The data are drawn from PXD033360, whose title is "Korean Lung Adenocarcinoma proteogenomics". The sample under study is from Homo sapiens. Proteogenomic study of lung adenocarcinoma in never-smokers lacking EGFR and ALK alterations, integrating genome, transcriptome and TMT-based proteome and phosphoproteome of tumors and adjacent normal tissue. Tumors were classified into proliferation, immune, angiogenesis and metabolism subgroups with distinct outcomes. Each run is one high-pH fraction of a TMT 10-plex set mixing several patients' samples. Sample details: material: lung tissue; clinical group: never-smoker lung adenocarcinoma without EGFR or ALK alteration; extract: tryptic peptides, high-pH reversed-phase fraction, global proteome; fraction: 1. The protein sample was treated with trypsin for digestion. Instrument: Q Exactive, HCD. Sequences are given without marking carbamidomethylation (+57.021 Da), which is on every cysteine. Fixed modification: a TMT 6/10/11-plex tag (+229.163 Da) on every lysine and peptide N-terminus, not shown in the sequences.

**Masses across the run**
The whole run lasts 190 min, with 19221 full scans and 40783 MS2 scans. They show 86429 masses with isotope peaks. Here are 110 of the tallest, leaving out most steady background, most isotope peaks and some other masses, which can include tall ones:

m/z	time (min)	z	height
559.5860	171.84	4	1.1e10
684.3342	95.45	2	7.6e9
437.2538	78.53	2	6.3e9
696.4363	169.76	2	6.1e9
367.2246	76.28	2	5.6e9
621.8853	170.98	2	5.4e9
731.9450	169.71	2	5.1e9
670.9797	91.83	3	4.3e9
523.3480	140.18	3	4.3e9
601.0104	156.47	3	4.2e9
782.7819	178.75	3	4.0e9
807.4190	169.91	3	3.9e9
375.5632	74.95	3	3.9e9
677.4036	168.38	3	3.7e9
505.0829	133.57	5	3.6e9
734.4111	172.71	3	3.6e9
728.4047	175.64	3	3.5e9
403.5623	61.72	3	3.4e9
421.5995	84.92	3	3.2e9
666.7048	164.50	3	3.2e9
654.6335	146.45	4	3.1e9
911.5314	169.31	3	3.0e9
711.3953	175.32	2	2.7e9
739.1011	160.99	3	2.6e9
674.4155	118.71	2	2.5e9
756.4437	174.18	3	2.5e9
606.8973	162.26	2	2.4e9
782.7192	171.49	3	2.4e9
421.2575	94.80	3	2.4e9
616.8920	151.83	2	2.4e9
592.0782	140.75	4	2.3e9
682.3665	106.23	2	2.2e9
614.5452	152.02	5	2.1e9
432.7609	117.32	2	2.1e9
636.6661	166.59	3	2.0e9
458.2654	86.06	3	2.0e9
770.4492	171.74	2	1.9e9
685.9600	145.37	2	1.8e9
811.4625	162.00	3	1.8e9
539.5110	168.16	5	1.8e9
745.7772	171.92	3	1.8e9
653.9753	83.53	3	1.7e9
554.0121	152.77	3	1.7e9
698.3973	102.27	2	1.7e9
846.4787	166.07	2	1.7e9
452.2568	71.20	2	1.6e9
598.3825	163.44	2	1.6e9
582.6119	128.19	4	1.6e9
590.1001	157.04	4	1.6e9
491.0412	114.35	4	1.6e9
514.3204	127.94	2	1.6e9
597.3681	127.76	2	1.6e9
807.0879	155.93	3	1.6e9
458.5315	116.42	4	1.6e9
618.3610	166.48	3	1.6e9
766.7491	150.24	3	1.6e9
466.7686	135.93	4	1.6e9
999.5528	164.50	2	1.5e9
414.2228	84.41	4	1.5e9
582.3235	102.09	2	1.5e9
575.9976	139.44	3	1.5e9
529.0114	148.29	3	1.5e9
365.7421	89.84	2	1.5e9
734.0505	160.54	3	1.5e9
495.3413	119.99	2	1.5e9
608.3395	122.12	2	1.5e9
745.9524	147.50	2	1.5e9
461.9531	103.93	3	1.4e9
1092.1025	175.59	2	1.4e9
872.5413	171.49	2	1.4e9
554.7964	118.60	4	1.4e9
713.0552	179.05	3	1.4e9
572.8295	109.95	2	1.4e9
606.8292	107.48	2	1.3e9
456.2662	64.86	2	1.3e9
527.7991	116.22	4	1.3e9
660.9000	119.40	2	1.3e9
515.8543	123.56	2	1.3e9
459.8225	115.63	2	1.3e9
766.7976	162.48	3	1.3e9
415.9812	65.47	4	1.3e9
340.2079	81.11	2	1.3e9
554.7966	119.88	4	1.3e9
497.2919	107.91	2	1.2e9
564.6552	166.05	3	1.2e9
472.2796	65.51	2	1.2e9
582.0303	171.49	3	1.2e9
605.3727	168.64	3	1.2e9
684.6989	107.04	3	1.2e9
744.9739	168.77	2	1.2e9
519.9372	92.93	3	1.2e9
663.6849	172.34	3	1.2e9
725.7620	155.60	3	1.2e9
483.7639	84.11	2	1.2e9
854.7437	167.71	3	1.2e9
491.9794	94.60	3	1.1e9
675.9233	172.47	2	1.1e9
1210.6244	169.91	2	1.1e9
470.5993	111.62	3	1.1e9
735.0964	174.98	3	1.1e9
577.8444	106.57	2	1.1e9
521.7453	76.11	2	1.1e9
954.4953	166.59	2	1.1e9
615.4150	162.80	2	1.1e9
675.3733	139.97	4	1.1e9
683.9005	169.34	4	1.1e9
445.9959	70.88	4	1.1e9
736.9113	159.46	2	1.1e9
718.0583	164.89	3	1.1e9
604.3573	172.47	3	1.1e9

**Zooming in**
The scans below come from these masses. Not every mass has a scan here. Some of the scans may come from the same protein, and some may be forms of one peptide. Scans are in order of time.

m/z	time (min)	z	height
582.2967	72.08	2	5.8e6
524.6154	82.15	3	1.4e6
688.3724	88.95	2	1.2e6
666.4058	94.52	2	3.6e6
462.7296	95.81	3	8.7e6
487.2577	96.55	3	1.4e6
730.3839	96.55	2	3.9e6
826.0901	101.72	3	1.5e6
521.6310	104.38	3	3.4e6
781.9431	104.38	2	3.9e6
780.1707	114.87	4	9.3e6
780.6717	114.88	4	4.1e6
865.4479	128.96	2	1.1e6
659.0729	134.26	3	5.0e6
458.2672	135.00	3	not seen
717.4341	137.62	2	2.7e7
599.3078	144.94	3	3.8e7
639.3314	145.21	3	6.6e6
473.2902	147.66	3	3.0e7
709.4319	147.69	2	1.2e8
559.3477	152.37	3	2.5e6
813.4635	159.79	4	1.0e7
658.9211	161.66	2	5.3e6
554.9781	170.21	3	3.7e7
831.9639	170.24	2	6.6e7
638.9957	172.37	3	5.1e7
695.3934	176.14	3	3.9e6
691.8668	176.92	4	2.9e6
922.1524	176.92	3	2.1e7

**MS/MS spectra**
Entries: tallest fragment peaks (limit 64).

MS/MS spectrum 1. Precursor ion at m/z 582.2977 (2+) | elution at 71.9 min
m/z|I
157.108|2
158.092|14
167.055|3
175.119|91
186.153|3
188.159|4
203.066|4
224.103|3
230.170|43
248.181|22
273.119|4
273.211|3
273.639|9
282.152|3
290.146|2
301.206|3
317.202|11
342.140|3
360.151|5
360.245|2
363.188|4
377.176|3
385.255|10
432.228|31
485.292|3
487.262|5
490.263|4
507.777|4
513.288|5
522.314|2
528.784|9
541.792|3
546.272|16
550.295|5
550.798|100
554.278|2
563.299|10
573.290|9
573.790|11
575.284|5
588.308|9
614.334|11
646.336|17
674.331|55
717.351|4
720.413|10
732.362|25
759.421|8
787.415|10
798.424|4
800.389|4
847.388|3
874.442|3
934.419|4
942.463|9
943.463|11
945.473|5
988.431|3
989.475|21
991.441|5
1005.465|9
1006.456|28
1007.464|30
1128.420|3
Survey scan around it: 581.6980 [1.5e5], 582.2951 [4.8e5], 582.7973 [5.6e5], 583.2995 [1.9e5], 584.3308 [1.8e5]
Sequences that fit:
1. SDNQISDR (high)
Source protein: Cytospin-A (SPECC1L, Q69YQ0)
Peaks accounted for: 157.11: y1-18; 158.09: y1-17; 175.12: y1; 203.07: int. SD; 230.17: whole tag; 273.12: y2-17; 290.15: y2; 317.20: b1; 360.15: y3-17; 377.18: y3; 432.23: b2; 490.26: y4; 546.27: b3; 573.29: precursor-18(2+); 573.79: precursor-17(2+); 646.34: a4; 674.33: b4; 732.36: y6; 759.42: a5; 787.42: b5; 847.39: y7; 874.44: b6; 989.48: b7

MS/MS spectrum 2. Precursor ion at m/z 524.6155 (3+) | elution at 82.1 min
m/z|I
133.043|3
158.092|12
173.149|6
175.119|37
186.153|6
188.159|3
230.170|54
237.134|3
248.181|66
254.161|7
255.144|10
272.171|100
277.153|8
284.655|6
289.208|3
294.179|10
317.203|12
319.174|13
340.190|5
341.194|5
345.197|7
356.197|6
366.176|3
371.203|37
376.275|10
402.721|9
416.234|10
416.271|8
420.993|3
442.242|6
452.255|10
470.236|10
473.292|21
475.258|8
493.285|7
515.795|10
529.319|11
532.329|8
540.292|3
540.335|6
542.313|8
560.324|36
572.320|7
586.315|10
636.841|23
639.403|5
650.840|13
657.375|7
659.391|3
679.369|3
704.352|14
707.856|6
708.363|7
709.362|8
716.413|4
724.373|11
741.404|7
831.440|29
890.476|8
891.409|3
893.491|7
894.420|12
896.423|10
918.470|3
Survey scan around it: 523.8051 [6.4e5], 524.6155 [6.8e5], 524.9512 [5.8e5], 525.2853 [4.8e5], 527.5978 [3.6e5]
Sequences that fit:
1. SVGSVGDSPREPR (high)
Source protein: Zinc finger CCCH domain-containing protein 3 (ZC3H3, Q8IXZ2)
Peaks accounted for: 158.09: y1-17; 175.12: y1; 230.17: whole tag; 254.16: y2-18; 255.14: y2-17; 272.17: y2; 289.21: a1; 317.20: b1; 319.17: y5-17(2+); 341.19: int. SPR; 371.20: y6(2+); 416.27: b2; 470.24: int. SPRE; 473.29: b3; 532.33: a4; 540.29: y4-17; 542.31: b4-18; 560.32: b4; 586.32: b10(2+); 650.84: b11(2+); 659.39: b5; 716.41: b6; 724.37: y6-17; 741.40: y6; 831.44: b7; 890.48: a8; 896.42: y8-17; 918.47: b8

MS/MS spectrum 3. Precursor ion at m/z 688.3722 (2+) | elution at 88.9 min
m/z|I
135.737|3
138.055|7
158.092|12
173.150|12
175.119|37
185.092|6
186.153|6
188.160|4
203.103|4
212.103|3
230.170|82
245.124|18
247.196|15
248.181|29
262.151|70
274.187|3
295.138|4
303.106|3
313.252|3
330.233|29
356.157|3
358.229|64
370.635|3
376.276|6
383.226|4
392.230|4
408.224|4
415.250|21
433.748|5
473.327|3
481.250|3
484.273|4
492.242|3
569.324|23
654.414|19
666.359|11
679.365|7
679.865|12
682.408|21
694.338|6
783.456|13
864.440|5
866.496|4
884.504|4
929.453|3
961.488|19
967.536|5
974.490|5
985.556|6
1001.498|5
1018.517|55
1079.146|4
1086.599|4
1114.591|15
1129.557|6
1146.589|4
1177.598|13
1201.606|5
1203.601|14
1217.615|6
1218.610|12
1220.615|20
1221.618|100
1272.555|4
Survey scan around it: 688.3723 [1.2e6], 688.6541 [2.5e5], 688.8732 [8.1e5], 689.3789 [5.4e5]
Sequences that fit:
1. QGPGLTTTESR (high)
Source protein: Lysosomal alpha-glucosidase (GAA, P10253)
Peaks accounted for: 158.09: y1-17; 175.12: y1; 185.09: int. TT-18; 203.10: int. TT; 212.10: int. GPG; 230.17: whole tag; 245.12: y2-17; 262.15: y2; 330.23: a1; 358.23: b1; 415.25: b2; 481.25: y9(2+); 492.24: y4; 569.32: b4; 654.41: a5; 679.37: precursor-18(2+); 679.87: precursor-17(2+); 682.41: b5; 694.34: y6; 783.46: b6; 864.44: y8; 866.50: b7-18; 884.50: b7; 961.49: y9; 967.54: b8-18; 985.56: b8; 1001.50: y10-17; 1018.52: y10; 1086.60: a9; 1114.59: b9

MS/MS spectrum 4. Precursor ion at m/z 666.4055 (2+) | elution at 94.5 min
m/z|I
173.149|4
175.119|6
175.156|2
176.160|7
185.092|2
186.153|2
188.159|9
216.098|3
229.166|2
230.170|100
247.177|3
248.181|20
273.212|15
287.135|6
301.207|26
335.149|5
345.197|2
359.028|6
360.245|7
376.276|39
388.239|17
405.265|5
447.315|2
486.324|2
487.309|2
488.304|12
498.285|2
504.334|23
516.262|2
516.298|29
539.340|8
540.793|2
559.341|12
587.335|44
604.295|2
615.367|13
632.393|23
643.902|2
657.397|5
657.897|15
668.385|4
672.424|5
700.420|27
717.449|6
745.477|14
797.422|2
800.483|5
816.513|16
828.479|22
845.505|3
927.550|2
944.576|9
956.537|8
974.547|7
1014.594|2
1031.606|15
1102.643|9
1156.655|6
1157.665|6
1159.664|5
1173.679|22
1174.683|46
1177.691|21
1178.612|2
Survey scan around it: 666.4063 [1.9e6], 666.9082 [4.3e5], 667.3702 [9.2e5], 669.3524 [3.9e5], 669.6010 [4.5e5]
Sequences that fit:
1. ASQALQQK (high)
Source protein: SEC14 domain and spectrin repeat-containing protein 1 (SESTD1, Q86VW0)
Peaks accounted for: 216.10: int. SQ; 230.17: whole tag; 273.21: a1; 287.14: int. SQA; 301.21: b1; 360.25: a2; 376.28: y1; 388.24: b2; 486.32: y2-18; 487.31: y2-17; 488.30: a3; 498.29: b3-18; 504.33: y2; 516.30: b3; 559.34: a4; 587.34: b4; 615.37: y3-17; 632.39: y3; 657.40: precursor-18(2+); 657.90: precursor-17(2+); 672.42: a5; 700.42: b5; 745.48: y4; 800.48: a6; 816.51: y5; 828.48: b6; 927.55: y6-17; 944.58: y6; 956.54: b7; 1031.61: y7

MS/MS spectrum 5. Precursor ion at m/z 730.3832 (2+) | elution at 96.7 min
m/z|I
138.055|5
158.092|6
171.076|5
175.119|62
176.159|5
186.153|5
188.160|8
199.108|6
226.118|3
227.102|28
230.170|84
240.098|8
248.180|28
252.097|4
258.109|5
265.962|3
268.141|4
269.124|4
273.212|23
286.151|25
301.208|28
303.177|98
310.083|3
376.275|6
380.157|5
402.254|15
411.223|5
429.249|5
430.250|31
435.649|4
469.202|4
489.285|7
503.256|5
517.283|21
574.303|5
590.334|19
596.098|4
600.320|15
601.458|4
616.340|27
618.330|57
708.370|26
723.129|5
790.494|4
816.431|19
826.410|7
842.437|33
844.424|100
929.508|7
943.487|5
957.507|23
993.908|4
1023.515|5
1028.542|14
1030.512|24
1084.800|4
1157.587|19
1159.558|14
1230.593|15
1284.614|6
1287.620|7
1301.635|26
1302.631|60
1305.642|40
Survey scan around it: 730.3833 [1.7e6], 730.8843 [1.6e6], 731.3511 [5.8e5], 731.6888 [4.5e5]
Sequences that fit:
1. AESTPEIAEQR (high)
Source protein: COP9 signalosome complex subunit 1 (GPS1, Q13098)
Peaks accounted for: 158.09: y1-17; 175.12: y1; 199.11: int. TP; 227.10: int. PE; 230.17: whole tag; 240.10: int. EQ-18; 258.11: int. EQ; 273.21: a1; 286.15: y2-17; 301.21: b1; 303.18: y2; 402.25: a2; 411.22: int. PEIA; 430.25: b2; 489.29: a3; 503.26: y4; 517.28: b3; 590.33: a4; 600.32: b4-18; 616.34: y5; 618.33: b4; 816.43: a6; 826.41: b6-18; 842.44: y7; 844.42: b6; 929.51: a7; 943.49: y8; 957.51: b7; 1028.54: b8; 1030.51: y9; 1157.59: b9; 1159.56: y10

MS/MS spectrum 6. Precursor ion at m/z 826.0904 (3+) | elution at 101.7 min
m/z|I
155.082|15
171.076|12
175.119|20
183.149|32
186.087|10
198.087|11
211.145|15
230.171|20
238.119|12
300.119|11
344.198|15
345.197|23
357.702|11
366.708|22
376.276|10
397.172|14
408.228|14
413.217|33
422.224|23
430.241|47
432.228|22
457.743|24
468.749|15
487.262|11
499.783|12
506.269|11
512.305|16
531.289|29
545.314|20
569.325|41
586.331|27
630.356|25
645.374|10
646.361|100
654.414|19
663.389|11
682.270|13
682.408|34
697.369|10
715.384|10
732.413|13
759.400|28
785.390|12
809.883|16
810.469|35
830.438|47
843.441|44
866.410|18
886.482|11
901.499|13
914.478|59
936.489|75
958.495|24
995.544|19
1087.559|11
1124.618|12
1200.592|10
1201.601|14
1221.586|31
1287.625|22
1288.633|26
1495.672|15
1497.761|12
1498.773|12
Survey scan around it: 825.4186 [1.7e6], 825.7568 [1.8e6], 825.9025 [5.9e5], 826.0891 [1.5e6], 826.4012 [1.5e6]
Sequences that fit:
1. DSLM[Oxidation]SQAPISNQQAEVTPTGR with an M+1 precursor (fairly high)
Source protein: Isoform 2 of Myomegalin (PDE4DIP, Q5VU43-2) (or a close relative)
Peaks accounted for: 175.12: y1; 230.17: whole tag; 345.20: b1; 413.22: y4-17; 430.24: y4; 432.23: b2; 531.29: y5; 545.31: b3; 630.36: y6; 715.38: b5-64; 759.40: y7; 830.44: y8; 843.44: b6-64; 914.48: b7-64; 958.50: y9; 1124.62: b9-64; 1200.59: y11; 1201.60: y11 isotope; 1287.63: y12; 1288.63: y12 isotope; 1497.76: y14; 1498.77: y14 isotope

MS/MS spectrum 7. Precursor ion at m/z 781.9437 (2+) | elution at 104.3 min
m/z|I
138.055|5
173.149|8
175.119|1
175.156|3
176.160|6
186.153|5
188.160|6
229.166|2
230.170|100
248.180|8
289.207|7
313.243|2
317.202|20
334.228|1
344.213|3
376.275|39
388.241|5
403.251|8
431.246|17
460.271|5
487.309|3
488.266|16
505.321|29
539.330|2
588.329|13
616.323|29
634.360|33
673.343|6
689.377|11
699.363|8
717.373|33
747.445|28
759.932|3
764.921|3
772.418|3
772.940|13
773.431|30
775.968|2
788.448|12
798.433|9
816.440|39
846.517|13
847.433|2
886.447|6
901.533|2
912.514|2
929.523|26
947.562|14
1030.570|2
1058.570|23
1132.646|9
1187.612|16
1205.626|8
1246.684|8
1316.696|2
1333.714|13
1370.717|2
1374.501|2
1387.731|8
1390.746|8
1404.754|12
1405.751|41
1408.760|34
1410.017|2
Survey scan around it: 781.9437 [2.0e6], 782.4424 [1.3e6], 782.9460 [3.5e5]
Sequences that fit:
1. SNGQTVIEEK (high)
Source protein: Isoform 1 of Rho guanine nucleotide exchange factor 7 (ARHGEF7, Q14155-1) (or a close relative)
Peaks accounted for: 230.17: whole tag; 289.21: a1; 317.20: b1; 376.28: y1; 403.25: a2; 431.25: b2; 460.27: a3; 487.31: y2-18; 488.27: b3; 505.32: y2; 588.33: a4; 616.32: b4; 634.36: y3; 689.38: a5; 699.36: b5-18; 717.37: b5; 747.45: y4; 772.94: precursor-18(2+); 773.43: precursor-17(2+); 788.45: a6; 798.43: b6-18; 816.44: b6; 846.52: y5; 901.53: a7; 929.52: b7; 947.56: y6; 1030.57: a8; 1058.57: b8; 1132.65: y8; 1187.61: b9; 1246.68: y9

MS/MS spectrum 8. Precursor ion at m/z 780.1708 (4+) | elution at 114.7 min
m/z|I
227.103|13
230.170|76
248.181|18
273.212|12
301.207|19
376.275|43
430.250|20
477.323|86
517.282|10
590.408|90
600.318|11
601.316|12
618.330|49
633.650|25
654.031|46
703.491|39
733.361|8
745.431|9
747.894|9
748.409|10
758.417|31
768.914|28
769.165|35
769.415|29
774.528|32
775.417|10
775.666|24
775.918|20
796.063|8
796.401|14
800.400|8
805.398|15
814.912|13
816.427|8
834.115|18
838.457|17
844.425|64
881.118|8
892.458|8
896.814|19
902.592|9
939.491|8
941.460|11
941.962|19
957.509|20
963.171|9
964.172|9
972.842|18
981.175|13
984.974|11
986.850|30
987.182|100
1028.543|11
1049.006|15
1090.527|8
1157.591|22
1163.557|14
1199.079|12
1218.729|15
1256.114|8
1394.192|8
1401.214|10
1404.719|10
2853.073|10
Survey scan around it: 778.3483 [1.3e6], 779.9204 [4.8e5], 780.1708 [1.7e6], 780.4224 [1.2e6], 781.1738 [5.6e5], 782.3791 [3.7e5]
Sequences that fit:
1. AESTPEIAEQRGERDSQTQAILTK with an M+1 precursor (high)
Source protein: COP9 signalosome complex subunit 1 (GPS1, Q13098)
Peaks accounted for: 227.10: int. PE; 230.17: whole tag; 273.21: a1; 301.21: b1; 376.28: y1; 430.25: b2; 477.32: y2; 517.28: b3; 590.41: y3; 600.32: b4-18; 601.32: b4-18 isotope; 618.33: b4; 633.65: b15(3+); 654.03: y15(3+); 703.49: y4; 745.43: y11(2+); 758.42: y18(3+); 774.53: y5; 775.42: precursor-18(4+); 775.67: precursor-17(4+); 775.92: precursor-17(4+) isotope; 805.40: b20(3+); 816.43: a6; 838.46: y13(2+); 844.43: b6; 892.46: b14(2+); 902.59: y6; 939.49: y23(3+); 941.46: b15-17(2+); 941.96: b15-17(2+) isotope; 957.51: b7; 984.97: b16-17(2+); 1028.54: b8; 1049.01: b17-17(2+); 1157.59: b9; 1163.56: b19-17(2+); 1199.08: b20-17(2+); 1218.73: y9

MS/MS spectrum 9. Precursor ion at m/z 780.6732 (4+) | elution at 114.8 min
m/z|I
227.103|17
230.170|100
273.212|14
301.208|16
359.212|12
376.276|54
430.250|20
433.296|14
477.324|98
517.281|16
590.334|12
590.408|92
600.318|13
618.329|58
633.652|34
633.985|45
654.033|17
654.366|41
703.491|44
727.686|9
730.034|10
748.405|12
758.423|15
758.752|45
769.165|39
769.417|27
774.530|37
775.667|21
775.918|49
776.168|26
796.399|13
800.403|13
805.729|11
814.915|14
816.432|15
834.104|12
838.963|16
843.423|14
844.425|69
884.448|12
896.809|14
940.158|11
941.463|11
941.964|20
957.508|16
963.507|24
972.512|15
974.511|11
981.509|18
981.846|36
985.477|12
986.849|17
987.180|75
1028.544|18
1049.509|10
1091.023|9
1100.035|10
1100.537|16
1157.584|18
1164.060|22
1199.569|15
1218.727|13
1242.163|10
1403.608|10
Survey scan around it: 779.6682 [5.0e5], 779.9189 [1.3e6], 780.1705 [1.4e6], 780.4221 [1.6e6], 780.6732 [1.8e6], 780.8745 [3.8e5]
Sequences that fit:
1. AESTPEIAEQRGERDSQTQAILTK with an M+3 precursor (high)
Source protein: COP9 signalosome complex subunit 1 (GPS1, Q13098)
Peaks accounted for: 227.10: int. PE; 230.17: whole tag; 273.21: a1; 301.21: b1; 376.28: y1; 430.25: b2; 477.32: y2; 517.28: b3; 590.33: a4; 590.41: y3; 600.32: b4-18; 618.33: b4; 633.65: b15(3+); 633.99: b15(3+) isotope; 654.03: y15(3+); 654.37: y15(3+) isotope; 703.49: y4; 758.42: y18(3+); 758.75: y18(3+) isotope; 774.53: y5; 775.67: precursor-17(4+); 775.92: precursor-17(4+) isotope; 776.17: precursor-17(4+) 2nd isotope; 816.43: a6; 844.43: b6; 941.46: b15-17(2+); 941.96: b15-17(2+) isotope; 957.51: b7; 1028.54: b8; 1157.58: b9; 1218.73: y9

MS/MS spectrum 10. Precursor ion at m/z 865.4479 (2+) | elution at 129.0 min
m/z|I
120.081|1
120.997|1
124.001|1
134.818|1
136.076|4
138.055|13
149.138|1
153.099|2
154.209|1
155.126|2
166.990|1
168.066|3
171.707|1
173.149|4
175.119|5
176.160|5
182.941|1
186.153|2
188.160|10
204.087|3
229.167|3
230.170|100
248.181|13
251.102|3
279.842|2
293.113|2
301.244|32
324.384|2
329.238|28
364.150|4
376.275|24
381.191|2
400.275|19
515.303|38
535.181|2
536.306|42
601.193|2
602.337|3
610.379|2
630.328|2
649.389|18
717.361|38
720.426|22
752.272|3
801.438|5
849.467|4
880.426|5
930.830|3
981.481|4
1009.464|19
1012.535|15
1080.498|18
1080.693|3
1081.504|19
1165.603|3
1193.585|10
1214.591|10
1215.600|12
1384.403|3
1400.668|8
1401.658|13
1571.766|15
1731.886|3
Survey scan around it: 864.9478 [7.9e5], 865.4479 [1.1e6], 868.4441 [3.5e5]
Sequences that fit:
1. VADSDYEAICK with an M+1 precursor (high)
Source protein: Isoform 2 of Myomegalin (PDE4DIP, Q5VU43-2) (or a close relative)
Peaks accounted for: 136.08: Imm-Y; 230.17: whole tag; 293.11: int. YE; 301.24: a1; 329.24: b1; 364.15: int. YEA; 376.28: y1; 400.28: b2; 515.30: b3; 536.31: y2; 602.34: b4; 649.39: y3; 717.36: b5; 720.43: y4; 849.47: y5; 880.43: b6; 1009.46: b7; 1012.54: y6; 1080.50: b8; 1081.50: b8 isotope; 1193.59: b9; 1214.59: y8; 1215.60: y8 isotope

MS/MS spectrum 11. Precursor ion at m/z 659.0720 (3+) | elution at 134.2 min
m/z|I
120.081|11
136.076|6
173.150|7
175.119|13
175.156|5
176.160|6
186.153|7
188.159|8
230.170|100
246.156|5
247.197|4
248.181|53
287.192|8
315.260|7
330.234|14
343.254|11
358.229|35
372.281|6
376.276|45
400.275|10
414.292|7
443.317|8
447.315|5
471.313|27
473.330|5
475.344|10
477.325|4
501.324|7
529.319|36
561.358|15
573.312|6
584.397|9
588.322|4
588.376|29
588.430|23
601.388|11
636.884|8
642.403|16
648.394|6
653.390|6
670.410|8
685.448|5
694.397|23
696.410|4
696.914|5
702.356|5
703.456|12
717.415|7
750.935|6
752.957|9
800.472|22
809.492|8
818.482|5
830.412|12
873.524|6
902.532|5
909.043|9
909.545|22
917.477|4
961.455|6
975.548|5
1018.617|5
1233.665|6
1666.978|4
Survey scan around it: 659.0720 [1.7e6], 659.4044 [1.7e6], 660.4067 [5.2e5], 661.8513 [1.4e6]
Sequences that fit:
1. QIITDKDDLVK (high)
Source protein: Vacuolar protein sorting-associated protein 37A (VPS37A, Q8NEZ2)
Peaks accounted for: 230.17: whole tag; 330.23: a1; 358.23: b1; 376.28: y1; 443.32: a2; 471.31: b2; 475.34: y2; 584.40: b3; 588.32: int. DKD; 588.38: y6(2+); 588.43: y3; 636.88: b7(2+); 685.45: b4; 694.40: b8(2+); 696.41: y8(2+); 696.91: y8(2+) isotope; 703.46: y4; 750.94: b9(2+); 752.96: y9(2+); 800.47: b5; 809.49: y10(2+); 818.48: y5

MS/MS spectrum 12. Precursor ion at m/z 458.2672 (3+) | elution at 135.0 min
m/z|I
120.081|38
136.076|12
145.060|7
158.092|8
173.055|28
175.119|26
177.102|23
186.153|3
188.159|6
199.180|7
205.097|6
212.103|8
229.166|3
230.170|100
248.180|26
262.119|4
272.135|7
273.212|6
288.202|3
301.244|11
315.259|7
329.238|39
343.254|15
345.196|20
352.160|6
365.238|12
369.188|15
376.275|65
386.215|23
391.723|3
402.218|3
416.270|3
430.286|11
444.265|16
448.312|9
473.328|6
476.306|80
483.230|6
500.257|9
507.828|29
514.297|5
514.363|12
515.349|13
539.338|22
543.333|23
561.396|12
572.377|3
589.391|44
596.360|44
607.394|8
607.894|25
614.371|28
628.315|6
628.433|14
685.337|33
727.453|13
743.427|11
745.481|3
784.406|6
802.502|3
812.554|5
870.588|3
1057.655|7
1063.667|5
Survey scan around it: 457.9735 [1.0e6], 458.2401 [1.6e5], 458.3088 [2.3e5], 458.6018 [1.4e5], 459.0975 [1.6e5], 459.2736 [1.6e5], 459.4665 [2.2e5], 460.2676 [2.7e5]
Sequences that fit:
1. VFIVGGANPNR (high)
Source protein: Rab9 effector protein with kelch motifs (RABEPK, Q7Z6M1)
Peaks accounted for: 120.08: Imm-F; 158.09: y1-17; 175.12: y1; 230.17: whole tag; 272.14: y2-17; 301.24: a1; 329.24: b1; 369.19: y3-17; 386.22: y3; 448.31: a2; 476.31: b2; 483.23: y4-17; 500.26: y4; 561.40: a3; 589.39: b3; 628.32: y6; 685.34: y7; 745.48: b5; 784.41: y8; 802.50: b6

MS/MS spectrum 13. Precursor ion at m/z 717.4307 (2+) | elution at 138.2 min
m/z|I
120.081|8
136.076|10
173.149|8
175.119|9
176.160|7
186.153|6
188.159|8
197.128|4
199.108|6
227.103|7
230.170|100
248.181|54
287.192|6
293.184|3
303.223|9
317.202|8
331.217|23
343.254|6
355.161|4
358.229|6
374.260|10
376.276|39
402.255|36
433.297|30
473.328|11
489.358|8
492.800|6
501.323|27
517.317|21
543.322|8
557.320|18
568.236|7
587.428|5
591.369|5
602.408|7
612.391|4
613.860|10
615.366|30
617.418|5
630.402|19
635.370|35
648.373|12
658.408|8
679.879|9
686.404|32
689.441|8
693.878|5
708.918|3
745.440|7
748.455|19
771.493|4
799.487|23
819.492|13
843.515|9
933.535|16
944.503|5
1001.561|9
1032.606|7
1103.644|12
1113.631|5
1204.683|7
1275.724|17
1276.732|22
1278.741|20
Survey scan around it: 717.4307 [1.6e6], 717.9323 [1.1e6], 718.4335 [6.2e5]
Sequences that fit:
1. TAVNALW[Oxidation]GK (fairly high)
Source protein: Hemoglobin subunit delta (HBD, P02042) (or a close relative)
Peaks accounted for: 230.17: whole tag; 303.22: a1; 331.22: b1; 374.26: a2; 376.28: y1; 402.26: b2; 433.30: y2; 473.33: a3; 501.32: b3; 615.37: b4; 635.37: y3; 658.41: a5; 686.40: b5; 708.92: precursor-17(2+); 748.46: y4; 771.49: a6; 799.49: b6; 819.49: y5; 933.54: y6; 1001.56: b7; 1032.61: y7; 1103.64: y8

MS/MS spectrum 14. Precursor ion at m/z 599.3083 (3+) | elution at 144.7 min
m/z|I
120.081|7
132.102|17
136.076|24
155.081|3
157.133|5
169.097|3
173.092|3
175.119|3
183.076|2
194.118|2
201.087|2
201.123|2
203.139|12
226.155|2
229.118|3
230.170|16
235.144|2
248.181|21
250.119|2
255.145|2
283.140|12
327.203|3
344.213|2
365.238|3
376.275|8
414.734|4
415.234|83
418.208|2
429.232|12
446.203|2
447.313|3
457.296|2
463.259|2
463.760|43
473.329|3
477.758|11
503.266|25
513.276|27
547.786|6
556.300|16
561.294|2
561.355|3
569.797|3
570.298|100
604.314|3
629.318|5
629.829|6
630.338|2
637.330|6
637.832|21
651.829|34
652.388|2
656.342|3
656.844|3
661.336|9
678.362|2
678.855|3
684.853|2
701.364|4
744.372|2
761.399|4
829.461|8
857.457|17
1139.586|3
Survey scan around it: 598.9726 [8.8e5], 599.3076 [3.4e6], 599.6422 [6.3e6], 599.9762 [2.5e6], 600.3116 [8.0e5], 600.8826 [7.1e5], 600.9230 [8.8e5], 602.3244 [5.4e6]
Sequences that fit: no peptide assigned

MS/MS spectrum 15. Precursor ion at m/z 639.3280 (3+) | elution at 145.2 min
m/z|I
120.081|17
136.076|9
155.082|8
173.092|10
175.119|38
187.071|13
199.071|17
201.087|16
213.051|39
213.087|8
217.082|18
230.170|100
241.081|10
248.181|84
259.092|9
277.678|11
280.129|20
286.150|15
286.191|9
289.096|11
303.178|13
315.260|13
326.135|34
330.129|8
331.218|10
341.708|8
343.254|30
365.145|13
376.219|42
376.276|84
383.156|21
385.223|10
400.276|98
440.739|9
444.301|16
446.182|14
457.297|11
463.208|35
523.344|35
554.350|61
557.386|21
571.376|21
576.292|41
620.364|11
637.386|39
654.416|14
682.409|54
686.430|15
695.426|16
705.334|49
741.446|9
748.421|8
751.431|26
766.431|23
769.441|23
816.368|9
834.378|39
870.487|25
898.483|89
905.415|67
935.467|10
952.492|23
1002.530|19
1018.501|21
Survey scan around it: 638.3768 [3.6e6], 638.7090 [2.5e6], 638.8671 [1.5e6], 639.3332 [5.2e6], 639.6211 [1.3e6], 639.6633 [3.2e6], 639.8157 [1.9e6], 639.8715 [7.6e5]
Sequences that fit:
1. LGPGQSEIAEELCQR (high)
Source protein: Isoform 2 of Myomegalin (PDE4DIP, Q5VU43-2) (or a close relative)
Peaks accounted for: 155.08: int. GP; 173.09: int. AE-28; 175.12: y1; 199.07: int. SE-18; 201.09: int. AE; 217.08: int. SE; 230.17: whole tag; 241.08: int. EE-18; 259.09: int. EE; 286.15: y2-17; 289.10: int. CQ; 303.18: y2; 315.26: a1; 330.13: int. AEE; 343.25: b1; 400.28: b2; 446.18: y3-17; 463.21: y3; 554.35: b4; 576.29: y4; 654.42: a5; 682.41: b5; 705.33: y5; 741.45: a6; 751.43: b6-18; 769.44: b6; 816.37: y6-18; 834.38: y6; 870.49: a7; 898.48: b7; 905.42: y7; 1018.50: y8

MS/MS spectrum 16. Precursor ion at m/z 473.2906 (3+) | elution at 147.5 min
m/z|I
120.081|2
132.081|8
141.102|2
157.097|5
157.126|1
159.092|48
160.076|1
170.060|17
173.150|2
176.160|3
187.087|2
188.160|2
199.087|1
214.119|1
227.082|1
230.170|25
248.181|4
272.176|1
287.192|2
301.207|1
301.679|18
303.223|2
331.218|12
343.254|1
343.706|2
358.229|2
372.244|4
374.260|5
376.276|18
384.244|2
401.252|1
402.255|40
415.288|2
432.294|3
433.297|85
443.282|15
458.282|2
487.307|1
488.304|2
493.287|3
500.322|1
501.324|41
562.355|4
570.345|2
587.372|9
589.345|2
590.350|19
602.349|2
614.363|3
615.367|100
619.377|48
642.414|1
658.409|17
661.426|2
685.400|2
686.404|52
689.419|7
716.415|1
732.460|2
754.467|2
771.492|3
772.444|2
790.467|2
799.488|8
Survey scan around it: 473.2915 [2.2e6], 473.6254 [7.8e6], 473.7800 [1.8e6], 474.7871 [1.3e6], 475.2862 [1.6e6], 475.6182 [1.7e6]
Against scan 13, this peptide measures about 16.00 Da lighter. The peaks in common include scan 13's b1, b2, b3, b4, b5, b6, y1 and y2. Moved by the same mass: that scan's y3 to 619.38, y4 to 732.46.
Sequences that fit:
1. TAVNALWGK (high)
Source protein: Hemoglobin subunit delta (HBD, P02042) (or a close relative)
Peaks accounted for: 159.09: Imm-W; 214.12: int. VN; 230.17: whole tag; 301.68: y3-17(2+); 303.22: a1; 331.22: b1; 374.26: a2; 376.28: y1; 384.24: b2-18; 402.26: b2; 415.29: y2-18; 433.30: y2; 501.32: b3; 587.37: a4; 602.35: y3-17; 615.37: b4; 619.38: y3; 658.41: a5; 686.40: b5; 732.46: y4; 771.49: a6; 799.49: b6

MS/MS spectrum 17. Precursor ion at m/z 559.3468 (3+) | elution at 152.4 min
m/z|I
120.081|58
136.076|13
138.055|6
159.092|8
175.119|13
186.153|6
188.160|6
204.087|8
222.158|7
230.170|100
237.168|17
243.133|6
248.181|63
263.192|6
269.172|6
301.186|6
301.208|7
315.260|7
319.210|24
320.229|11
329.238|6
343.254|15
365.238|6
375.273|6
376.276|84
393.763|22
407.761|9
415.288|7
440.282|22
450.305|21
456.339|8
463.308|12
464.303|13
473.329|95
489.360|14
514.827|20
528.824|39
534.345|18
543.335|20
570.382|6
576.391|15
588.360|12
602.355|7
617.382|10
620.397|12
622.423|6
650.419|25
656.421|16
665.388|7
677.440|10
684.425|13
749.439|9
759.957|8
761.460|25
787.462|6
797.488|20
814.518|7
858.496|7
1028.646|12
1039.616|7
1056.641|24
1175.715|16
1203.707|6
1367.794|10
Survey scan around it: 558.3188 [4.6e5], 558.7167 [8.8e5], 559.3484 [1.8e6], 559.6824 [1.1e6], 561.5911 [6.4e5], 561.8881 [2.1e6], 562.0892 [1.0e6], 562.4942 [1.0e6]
Sequences that fit:
1. ARPLFLEFPK (high)
Source protein: Lysosomal alpha-glucosidase (GAA, P10253)
Peaks accounted for: 120.08: Imm-F; 230.17: whole tag; 237.17: y2(2+); 243.13: int. LE; 269.17: b3-17(2+); 301.21: b1; 376.28: y1; 407.76: b5(2+); 440.28: b2-17; 464.30: b6(2+); 473.33: y2; 528.82: b7(2+); 602.36: b8(2+); 620.40: y3; 650.42: b4-17; 749.44: y4; 797.49: b5-17; 814.52: b5; 1028.65: a7; 1039.62: b7-17; 1056.64: b7; 1175.72: a8; 1203.71: b8

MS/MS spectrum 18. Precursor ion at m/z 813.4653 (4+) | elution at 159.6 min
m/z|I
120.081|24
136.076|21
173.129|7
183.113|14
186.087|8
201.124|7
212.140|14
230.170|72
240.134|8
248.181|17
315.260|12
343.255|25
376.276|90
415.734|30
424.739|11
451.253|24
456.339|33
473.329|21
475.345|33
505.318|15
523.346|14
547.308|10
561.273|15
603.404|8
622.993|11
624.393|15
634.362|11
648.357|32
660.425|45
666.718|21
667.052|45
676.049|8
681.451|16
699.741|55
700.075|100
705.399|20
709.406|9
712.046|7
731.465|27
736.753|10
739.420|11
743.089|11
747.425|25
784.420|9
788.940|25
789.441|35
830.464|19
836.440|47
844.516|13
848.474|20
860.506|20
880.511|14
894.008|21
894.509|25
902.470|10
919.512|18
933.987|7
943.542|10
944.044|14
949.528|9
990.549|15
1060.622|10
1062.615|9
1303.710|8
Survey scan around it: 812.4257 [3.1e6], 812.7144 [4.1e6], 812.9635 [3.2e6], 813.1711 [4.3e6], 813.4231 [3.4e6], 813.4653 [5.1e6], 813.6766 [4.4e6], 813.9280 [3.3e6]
Sequences that fit:
1. ILPQYIFNSRDPIVM[Oxidation]GVTVEAGQVK with an M+2 precursor (fairly high)
Source protein: Eukaryotic translation initiation factor 5B (EIF5B, O60841)
Peaks accounted for: 120.08: Imm-F; 136.08: Imm-Y; 230.17: whole tag; 315.26: a1; 343.26: b1; 376.28: y1; 456.34: b2; 475.35: y2; 603.40: y3; 660.43: y4; 681.45: b4; 731.47: y5; 788.94: b11(2+); 789.44: b11(2+) isotope; 844.52: b5; 860.51: y6; 894.01: b13(2+); 894.51: b13(2+) isotope; 943.54: b14(2+); 944.04: b14(2+) isotope; 1060.62: y8

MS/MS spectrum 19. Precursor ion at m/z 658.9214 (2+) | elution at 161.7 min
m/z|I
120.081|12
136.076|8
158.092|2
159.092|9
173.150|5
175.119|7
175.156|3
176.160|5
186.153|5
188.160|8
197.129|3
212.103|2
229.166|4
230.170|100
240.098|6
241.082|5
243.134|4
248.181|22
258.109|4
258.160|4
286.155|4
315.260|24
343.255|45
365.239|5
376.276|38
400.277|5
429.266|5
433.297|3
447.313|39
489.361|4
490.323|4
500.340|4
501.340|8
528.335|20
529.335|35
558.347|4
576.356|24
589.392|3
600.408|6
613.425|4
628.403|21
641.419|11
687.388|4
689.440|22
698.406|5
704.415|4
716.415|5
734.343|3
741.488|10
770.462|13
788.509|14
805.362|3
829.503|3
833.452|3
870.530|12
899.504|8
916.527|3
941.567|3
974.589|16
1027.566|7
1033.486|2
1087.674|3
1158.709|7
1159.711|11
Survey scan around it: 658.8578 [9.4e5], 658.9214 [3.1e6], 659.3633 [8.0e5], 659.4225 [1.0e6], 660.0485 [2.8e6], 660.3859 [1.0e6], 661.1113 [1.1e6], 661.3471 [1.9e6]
Sequences that fit:
1. LWVIEAK (high)
Source protein: Disabled homolog 2-interacting protein (DAB2IP, Q5VWQ8)
Peaks accounted for: 159.09: Imm-W; 230.17: whole tag; 243.13: int. IE; 258.16: int. WV-28; 286.16: int. WV; 315.26: a1; 343.26: b1; 376.28: y1; 447.31: y2; 501.34: a2; 529.34: b2; 558.35: y3-18; 576.36: y3; 600.41: a3; 628.40: b3; 689.44: y4; 741.49: b4; 788.51: y5; 870.53: b5; 941.57: b6; 974.59: y6
Probable co-eluting peptide: AQVTSLLGELQESQSR (3+), giving 175.12: y1; 429.27: b2; 528.34: b3; 716.42: b5; 734.34: y6; 829.50: b6; 1033.49: y9

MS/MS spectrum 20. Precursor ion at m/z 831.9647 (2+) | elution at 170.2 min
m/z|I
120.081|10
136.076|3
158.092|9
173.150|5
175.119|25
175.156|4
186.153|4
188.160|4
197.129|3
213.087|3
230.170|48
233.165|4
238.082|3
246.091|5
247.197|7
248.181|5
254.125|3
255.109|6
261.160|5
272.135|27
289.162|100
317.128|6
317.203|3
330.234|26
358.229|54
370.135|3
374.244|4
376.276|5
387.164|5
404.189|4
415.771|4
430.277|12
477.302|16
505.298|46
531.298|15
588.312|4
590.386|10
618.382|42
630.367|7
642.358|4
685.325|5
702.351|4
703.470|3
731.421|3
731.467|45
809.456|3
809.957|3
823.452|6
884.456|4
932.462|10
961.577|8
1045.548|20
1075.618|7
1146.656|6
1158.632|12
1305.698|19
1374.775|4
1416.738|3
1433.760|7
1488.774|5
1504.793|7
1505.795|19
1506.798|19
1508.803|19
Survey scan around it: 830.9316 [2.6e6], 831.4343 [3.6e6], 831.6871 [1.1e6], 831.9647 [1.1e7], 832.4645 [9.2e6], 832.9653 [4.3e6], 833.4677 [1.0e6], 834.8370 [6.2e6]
Sequences that fit:
1. QFILVMNALDNR (high)
Source protein: SUMO-activating enzyme subunit 2 (UBA2, Q9UBT2)
Peaks accounted for: 120.08: Imm-F; 158.09: y1-17; 175.12: y1; 230.17: whole tag; 233.17: int. FI-28; 246.09: int. MN; 261.16: int. FI; 272.14: y2-17; 289.16: y2; 317.13: int. MNA; 330.23: a1; 358.23: b1; 374.24: int. FIL; 387.16: y3-17; 404.19: y3; 477.30: a2; 505.30: b2; 588.31: y5; 590.39: a3; 618.38: b3; 685.33: y6-17; 702.35: y6; 703.47: a4; 731.47: b4; 823.45: precursor-17(2+); 932.46: y8; 961.58: b6; 1045.55: y9; 1075.62: b7; 1146.66: b8; 1158.63: y10; 1305.70: y11; 1374.78: b10

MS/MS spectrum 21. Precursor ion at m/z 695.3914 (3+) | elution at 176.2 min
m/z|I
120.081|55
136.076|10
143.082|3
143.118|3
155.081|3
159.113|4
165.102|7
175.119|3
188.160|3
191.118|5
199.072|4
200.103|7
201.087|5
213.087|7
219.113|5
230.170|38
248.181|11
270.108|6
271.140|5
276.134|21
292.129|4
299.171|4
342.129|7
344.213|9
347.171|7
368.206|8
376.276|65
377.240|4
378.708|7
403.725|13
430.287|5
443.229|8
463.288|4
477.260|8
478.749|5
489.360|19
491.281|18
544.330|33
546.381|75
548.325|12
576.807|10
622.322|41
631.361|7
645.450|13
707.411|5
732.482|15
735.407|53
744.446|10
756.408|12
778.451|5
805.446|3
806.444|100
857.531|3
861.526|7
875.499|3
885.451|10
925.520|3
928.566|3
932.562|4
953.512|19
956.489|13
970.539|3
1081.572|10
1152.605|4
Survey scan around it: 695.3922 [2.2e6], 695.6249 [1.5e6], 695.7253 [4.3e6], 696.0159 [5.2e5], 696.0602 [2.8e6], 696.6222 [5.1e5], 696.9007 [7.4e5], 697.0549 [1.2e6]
Sequences that fit:
1. NFMLAFQAAESVGIK (high)
Source protein: Cytospin-A (SPECC1L, Q69YQ0)
Peaks accounted for: 120.08: Imm-F; 143.08: int. AA; 191.12: int. AF-28; 200.10: int. QA; 201.09: int. AE; 219.11: int. AF; 230.17: whole tag; 271.14: int. QAA; 276.13: int. FQ; 344.21: b1; 347.17: int. AFQ; 376.28: y1; 463.29: a2; 489.36: y2; 491.28: b2; 546.38: y3; 622.32: b3; 645.45: y4; 707.41: a4; 732.48: y5; 735.41: b4; 778.45: a5; 806.44: b5; 861.53: y6; 925.52: a6; 932.56: y7; 953.51: b6; 1081.57: b7; 1152.61: b8

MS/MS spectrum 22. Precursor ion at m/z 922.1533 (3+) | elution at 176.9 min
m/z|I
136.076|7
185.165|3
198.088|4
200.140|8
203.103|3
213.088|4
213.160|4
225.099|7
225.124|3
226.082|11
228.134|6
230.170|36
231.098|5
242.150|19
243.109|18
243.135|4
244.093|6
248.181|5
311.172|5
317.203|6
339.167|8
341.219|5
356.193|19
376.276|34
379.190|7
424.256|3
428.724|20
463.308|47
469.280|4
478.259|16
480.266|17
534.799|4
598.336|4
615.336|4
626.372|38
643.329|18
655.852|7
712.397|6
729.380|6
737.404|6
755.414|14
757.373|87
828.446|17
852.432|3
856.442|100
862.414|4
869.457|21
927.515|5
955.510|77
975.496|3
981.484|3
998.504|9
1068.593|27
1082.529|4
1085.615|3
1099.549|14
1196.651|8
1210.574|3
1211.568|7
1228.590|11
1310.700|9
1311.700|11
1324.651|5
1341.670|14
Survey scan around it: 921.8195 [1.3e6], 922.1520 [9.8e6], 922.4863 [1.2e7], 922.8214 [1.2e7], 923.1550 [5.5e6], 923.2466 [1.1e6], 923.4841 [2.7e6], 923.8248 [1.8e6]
Sequences that fit:
1. SYYNVVLQNILETENEYSK (high)
Source protein: Isoform 1 of Rho guanine nucleotide exchange factor 7 (ARHGEF7, Q14155-1) (or a close relative)
Peaks accounted for: 136.08: Imm-Y; 185.17: int. VL-28; 200.14: int. NI-28; 203.10: int. ET-28; 213.09: int. ET-18; 213.16: int. VL; 225.12: int. LE-18; 226.08: int. EN-18; 228.13: int. NI; 230.17: whole tag; 231.10: int. ET; 242.15: int. LQ; 243.11: int. QN; 243.14: int. LE; 244.09: int. EN; 317.20: b1; 341.22: int. VLQ; 356.19: int. LQN; 376.28: y1; 463.31: y2; 469.28: int. LQNI; 480.27: b2; 615.34: a3; 626.37: y3; 643.33: b3; 729.38: a4; 737.40: y4-18; 755.41: y4; 757.37: b4; 828.45: a5; 852.43: y5-17; 856.44: b5; 869.46: y5; 927.52: a6; 955.51: b6; 998.50: y6; 1068.59: b7; 1082.53: y7-17; 1099.55: y7; 1196.65: b8; 1210.57: y8-18; 1211.57: y8-17; 1228.59: y8; 1310.70: b9; 1311.70: b9 isotope; 1324.65: y9-17; 1341.67: y9

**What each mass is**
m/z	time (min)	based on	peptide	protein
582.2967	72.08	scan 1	SDNQISDR	SPECC1L
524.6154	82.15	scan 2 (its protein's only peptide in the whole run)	SVGSVGDSPREPR	ZC3H3 (rests on one peptide)
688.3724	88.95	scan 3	QGPGLTTTESR	GAA
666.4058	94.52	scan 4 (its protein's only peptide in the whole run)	ASQALQQK	SESTD1 (rests on one peptide)
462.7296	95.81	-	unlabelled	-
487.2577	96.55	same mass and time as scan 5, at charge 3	AESTPEIAEQR	GPS1
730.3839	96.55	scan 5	AESTPEIAEQR	GPS1
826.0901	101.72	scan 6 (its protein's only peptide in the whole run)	DSLM[Oxidation]SQAPISNQQAEVTPTGR with an M+1 precursor	PDE4DIP (or a close relative) (rests on one peptide)
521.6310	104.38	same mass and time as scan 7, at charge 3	SNGQTVIEEK	ARHGEF7 (or a close relative)
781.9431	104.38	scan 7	SNGQTVIEEK	ARHGEF7 (or a close relative)
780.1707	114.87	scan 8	AESTPEIAEQRGERDSQTQAILTK with an M+1 precursor	GPS1
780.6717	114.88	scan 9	AESTPEIAEQRGERDSQTQAILTK with an M+3 precursor	GPS1
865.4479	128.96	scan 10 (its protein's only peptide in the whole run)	VADSDYEAICK with an M+1 precursor	PDE4DIP (or a close relative) (rests on one peptide)
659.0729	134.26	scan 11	QIITDKDDLVK	VPS37A
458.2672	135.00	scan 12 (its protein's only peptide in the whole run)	VFIVGGANPNR	RABEPK (rests on one peptide)
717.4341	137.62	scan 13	TAVNALW[Oxidation]GK	HBD (or a close relative)
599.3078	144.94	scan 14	unlabelled	-
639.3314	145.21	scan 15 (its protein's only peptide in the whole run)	LGPGQSEIAEELCQR	PDE4DIP (or a close relative) (rests on one peptide)
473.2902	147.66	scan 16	TAVNALWGK	HBD (or a close relative)
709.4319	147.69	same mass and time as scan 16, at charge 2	TAVNALWGK	HBD (or a close relative)
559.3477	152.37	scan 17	ARPLFLEFPK	GAA
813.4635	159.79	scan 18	ILPQYIFNSRDPIVM[Oxidation]GVTVEAGQVK with an M+2 precursor	EIF5B
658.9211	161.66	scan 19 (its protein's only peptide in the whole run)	LWVIEAK	DAB2IP (rests on one peptide)
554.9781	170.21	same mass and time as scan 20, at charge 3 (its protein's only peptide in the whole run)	QFILVMNALDNR	UBA2 (rests on one peptide)
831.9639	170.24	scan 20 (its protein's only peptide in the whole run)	QFILVMNALDNR	UBA2 (rests on one peptide)
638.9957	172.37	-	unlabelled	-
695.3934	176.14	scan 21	NFMLAFQAAESVGIK	SPECC1L
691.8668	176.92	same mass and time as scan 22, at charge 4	SYYNVVLQNILETENEYSK	ARHGEF7 (or a close relative)
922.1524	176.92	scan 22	SYYNVVLQNILETENEYSK	ARHGEF7 (or a close relative)

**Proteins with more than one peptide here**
- Scans 1 and 21: 2 peptides of Cytospin-A (SPECC1L, Q69YQ0). These scans cover residues 171-178 and 1071-1085 of its 1117 residues.
- Scans 3 and 17: 2 peptides of Lysosomal alpha-glucosidase (GAA, P10253). These scans cover residues 724-733 and 827-837 of its 952 residues.
- Scans 5, 8 and 9: 2 peptides of COP9 signalosome complex subunit 1 (GPS1, Q13098). These scans cover residues 225-248 of its 491 residues.
- Scans 6, 10 and 15: 3 peptides of Isoform 2 of Myomegalin (PDE4DIP, Q5VU43-2). These scans cover residues 175-185, 768-782 and 851-871 of its 1132 residues. Each could also come from a close relative.
- Scans 7 and 22: 2 peptides of Isoform 1 of Rho guanine nucleotide exchange factor 7 (ARHGEF7, Q14155-1). These scans cover residues 92-110 and 579-588 of its 646 residues. Each could also come from a close relative.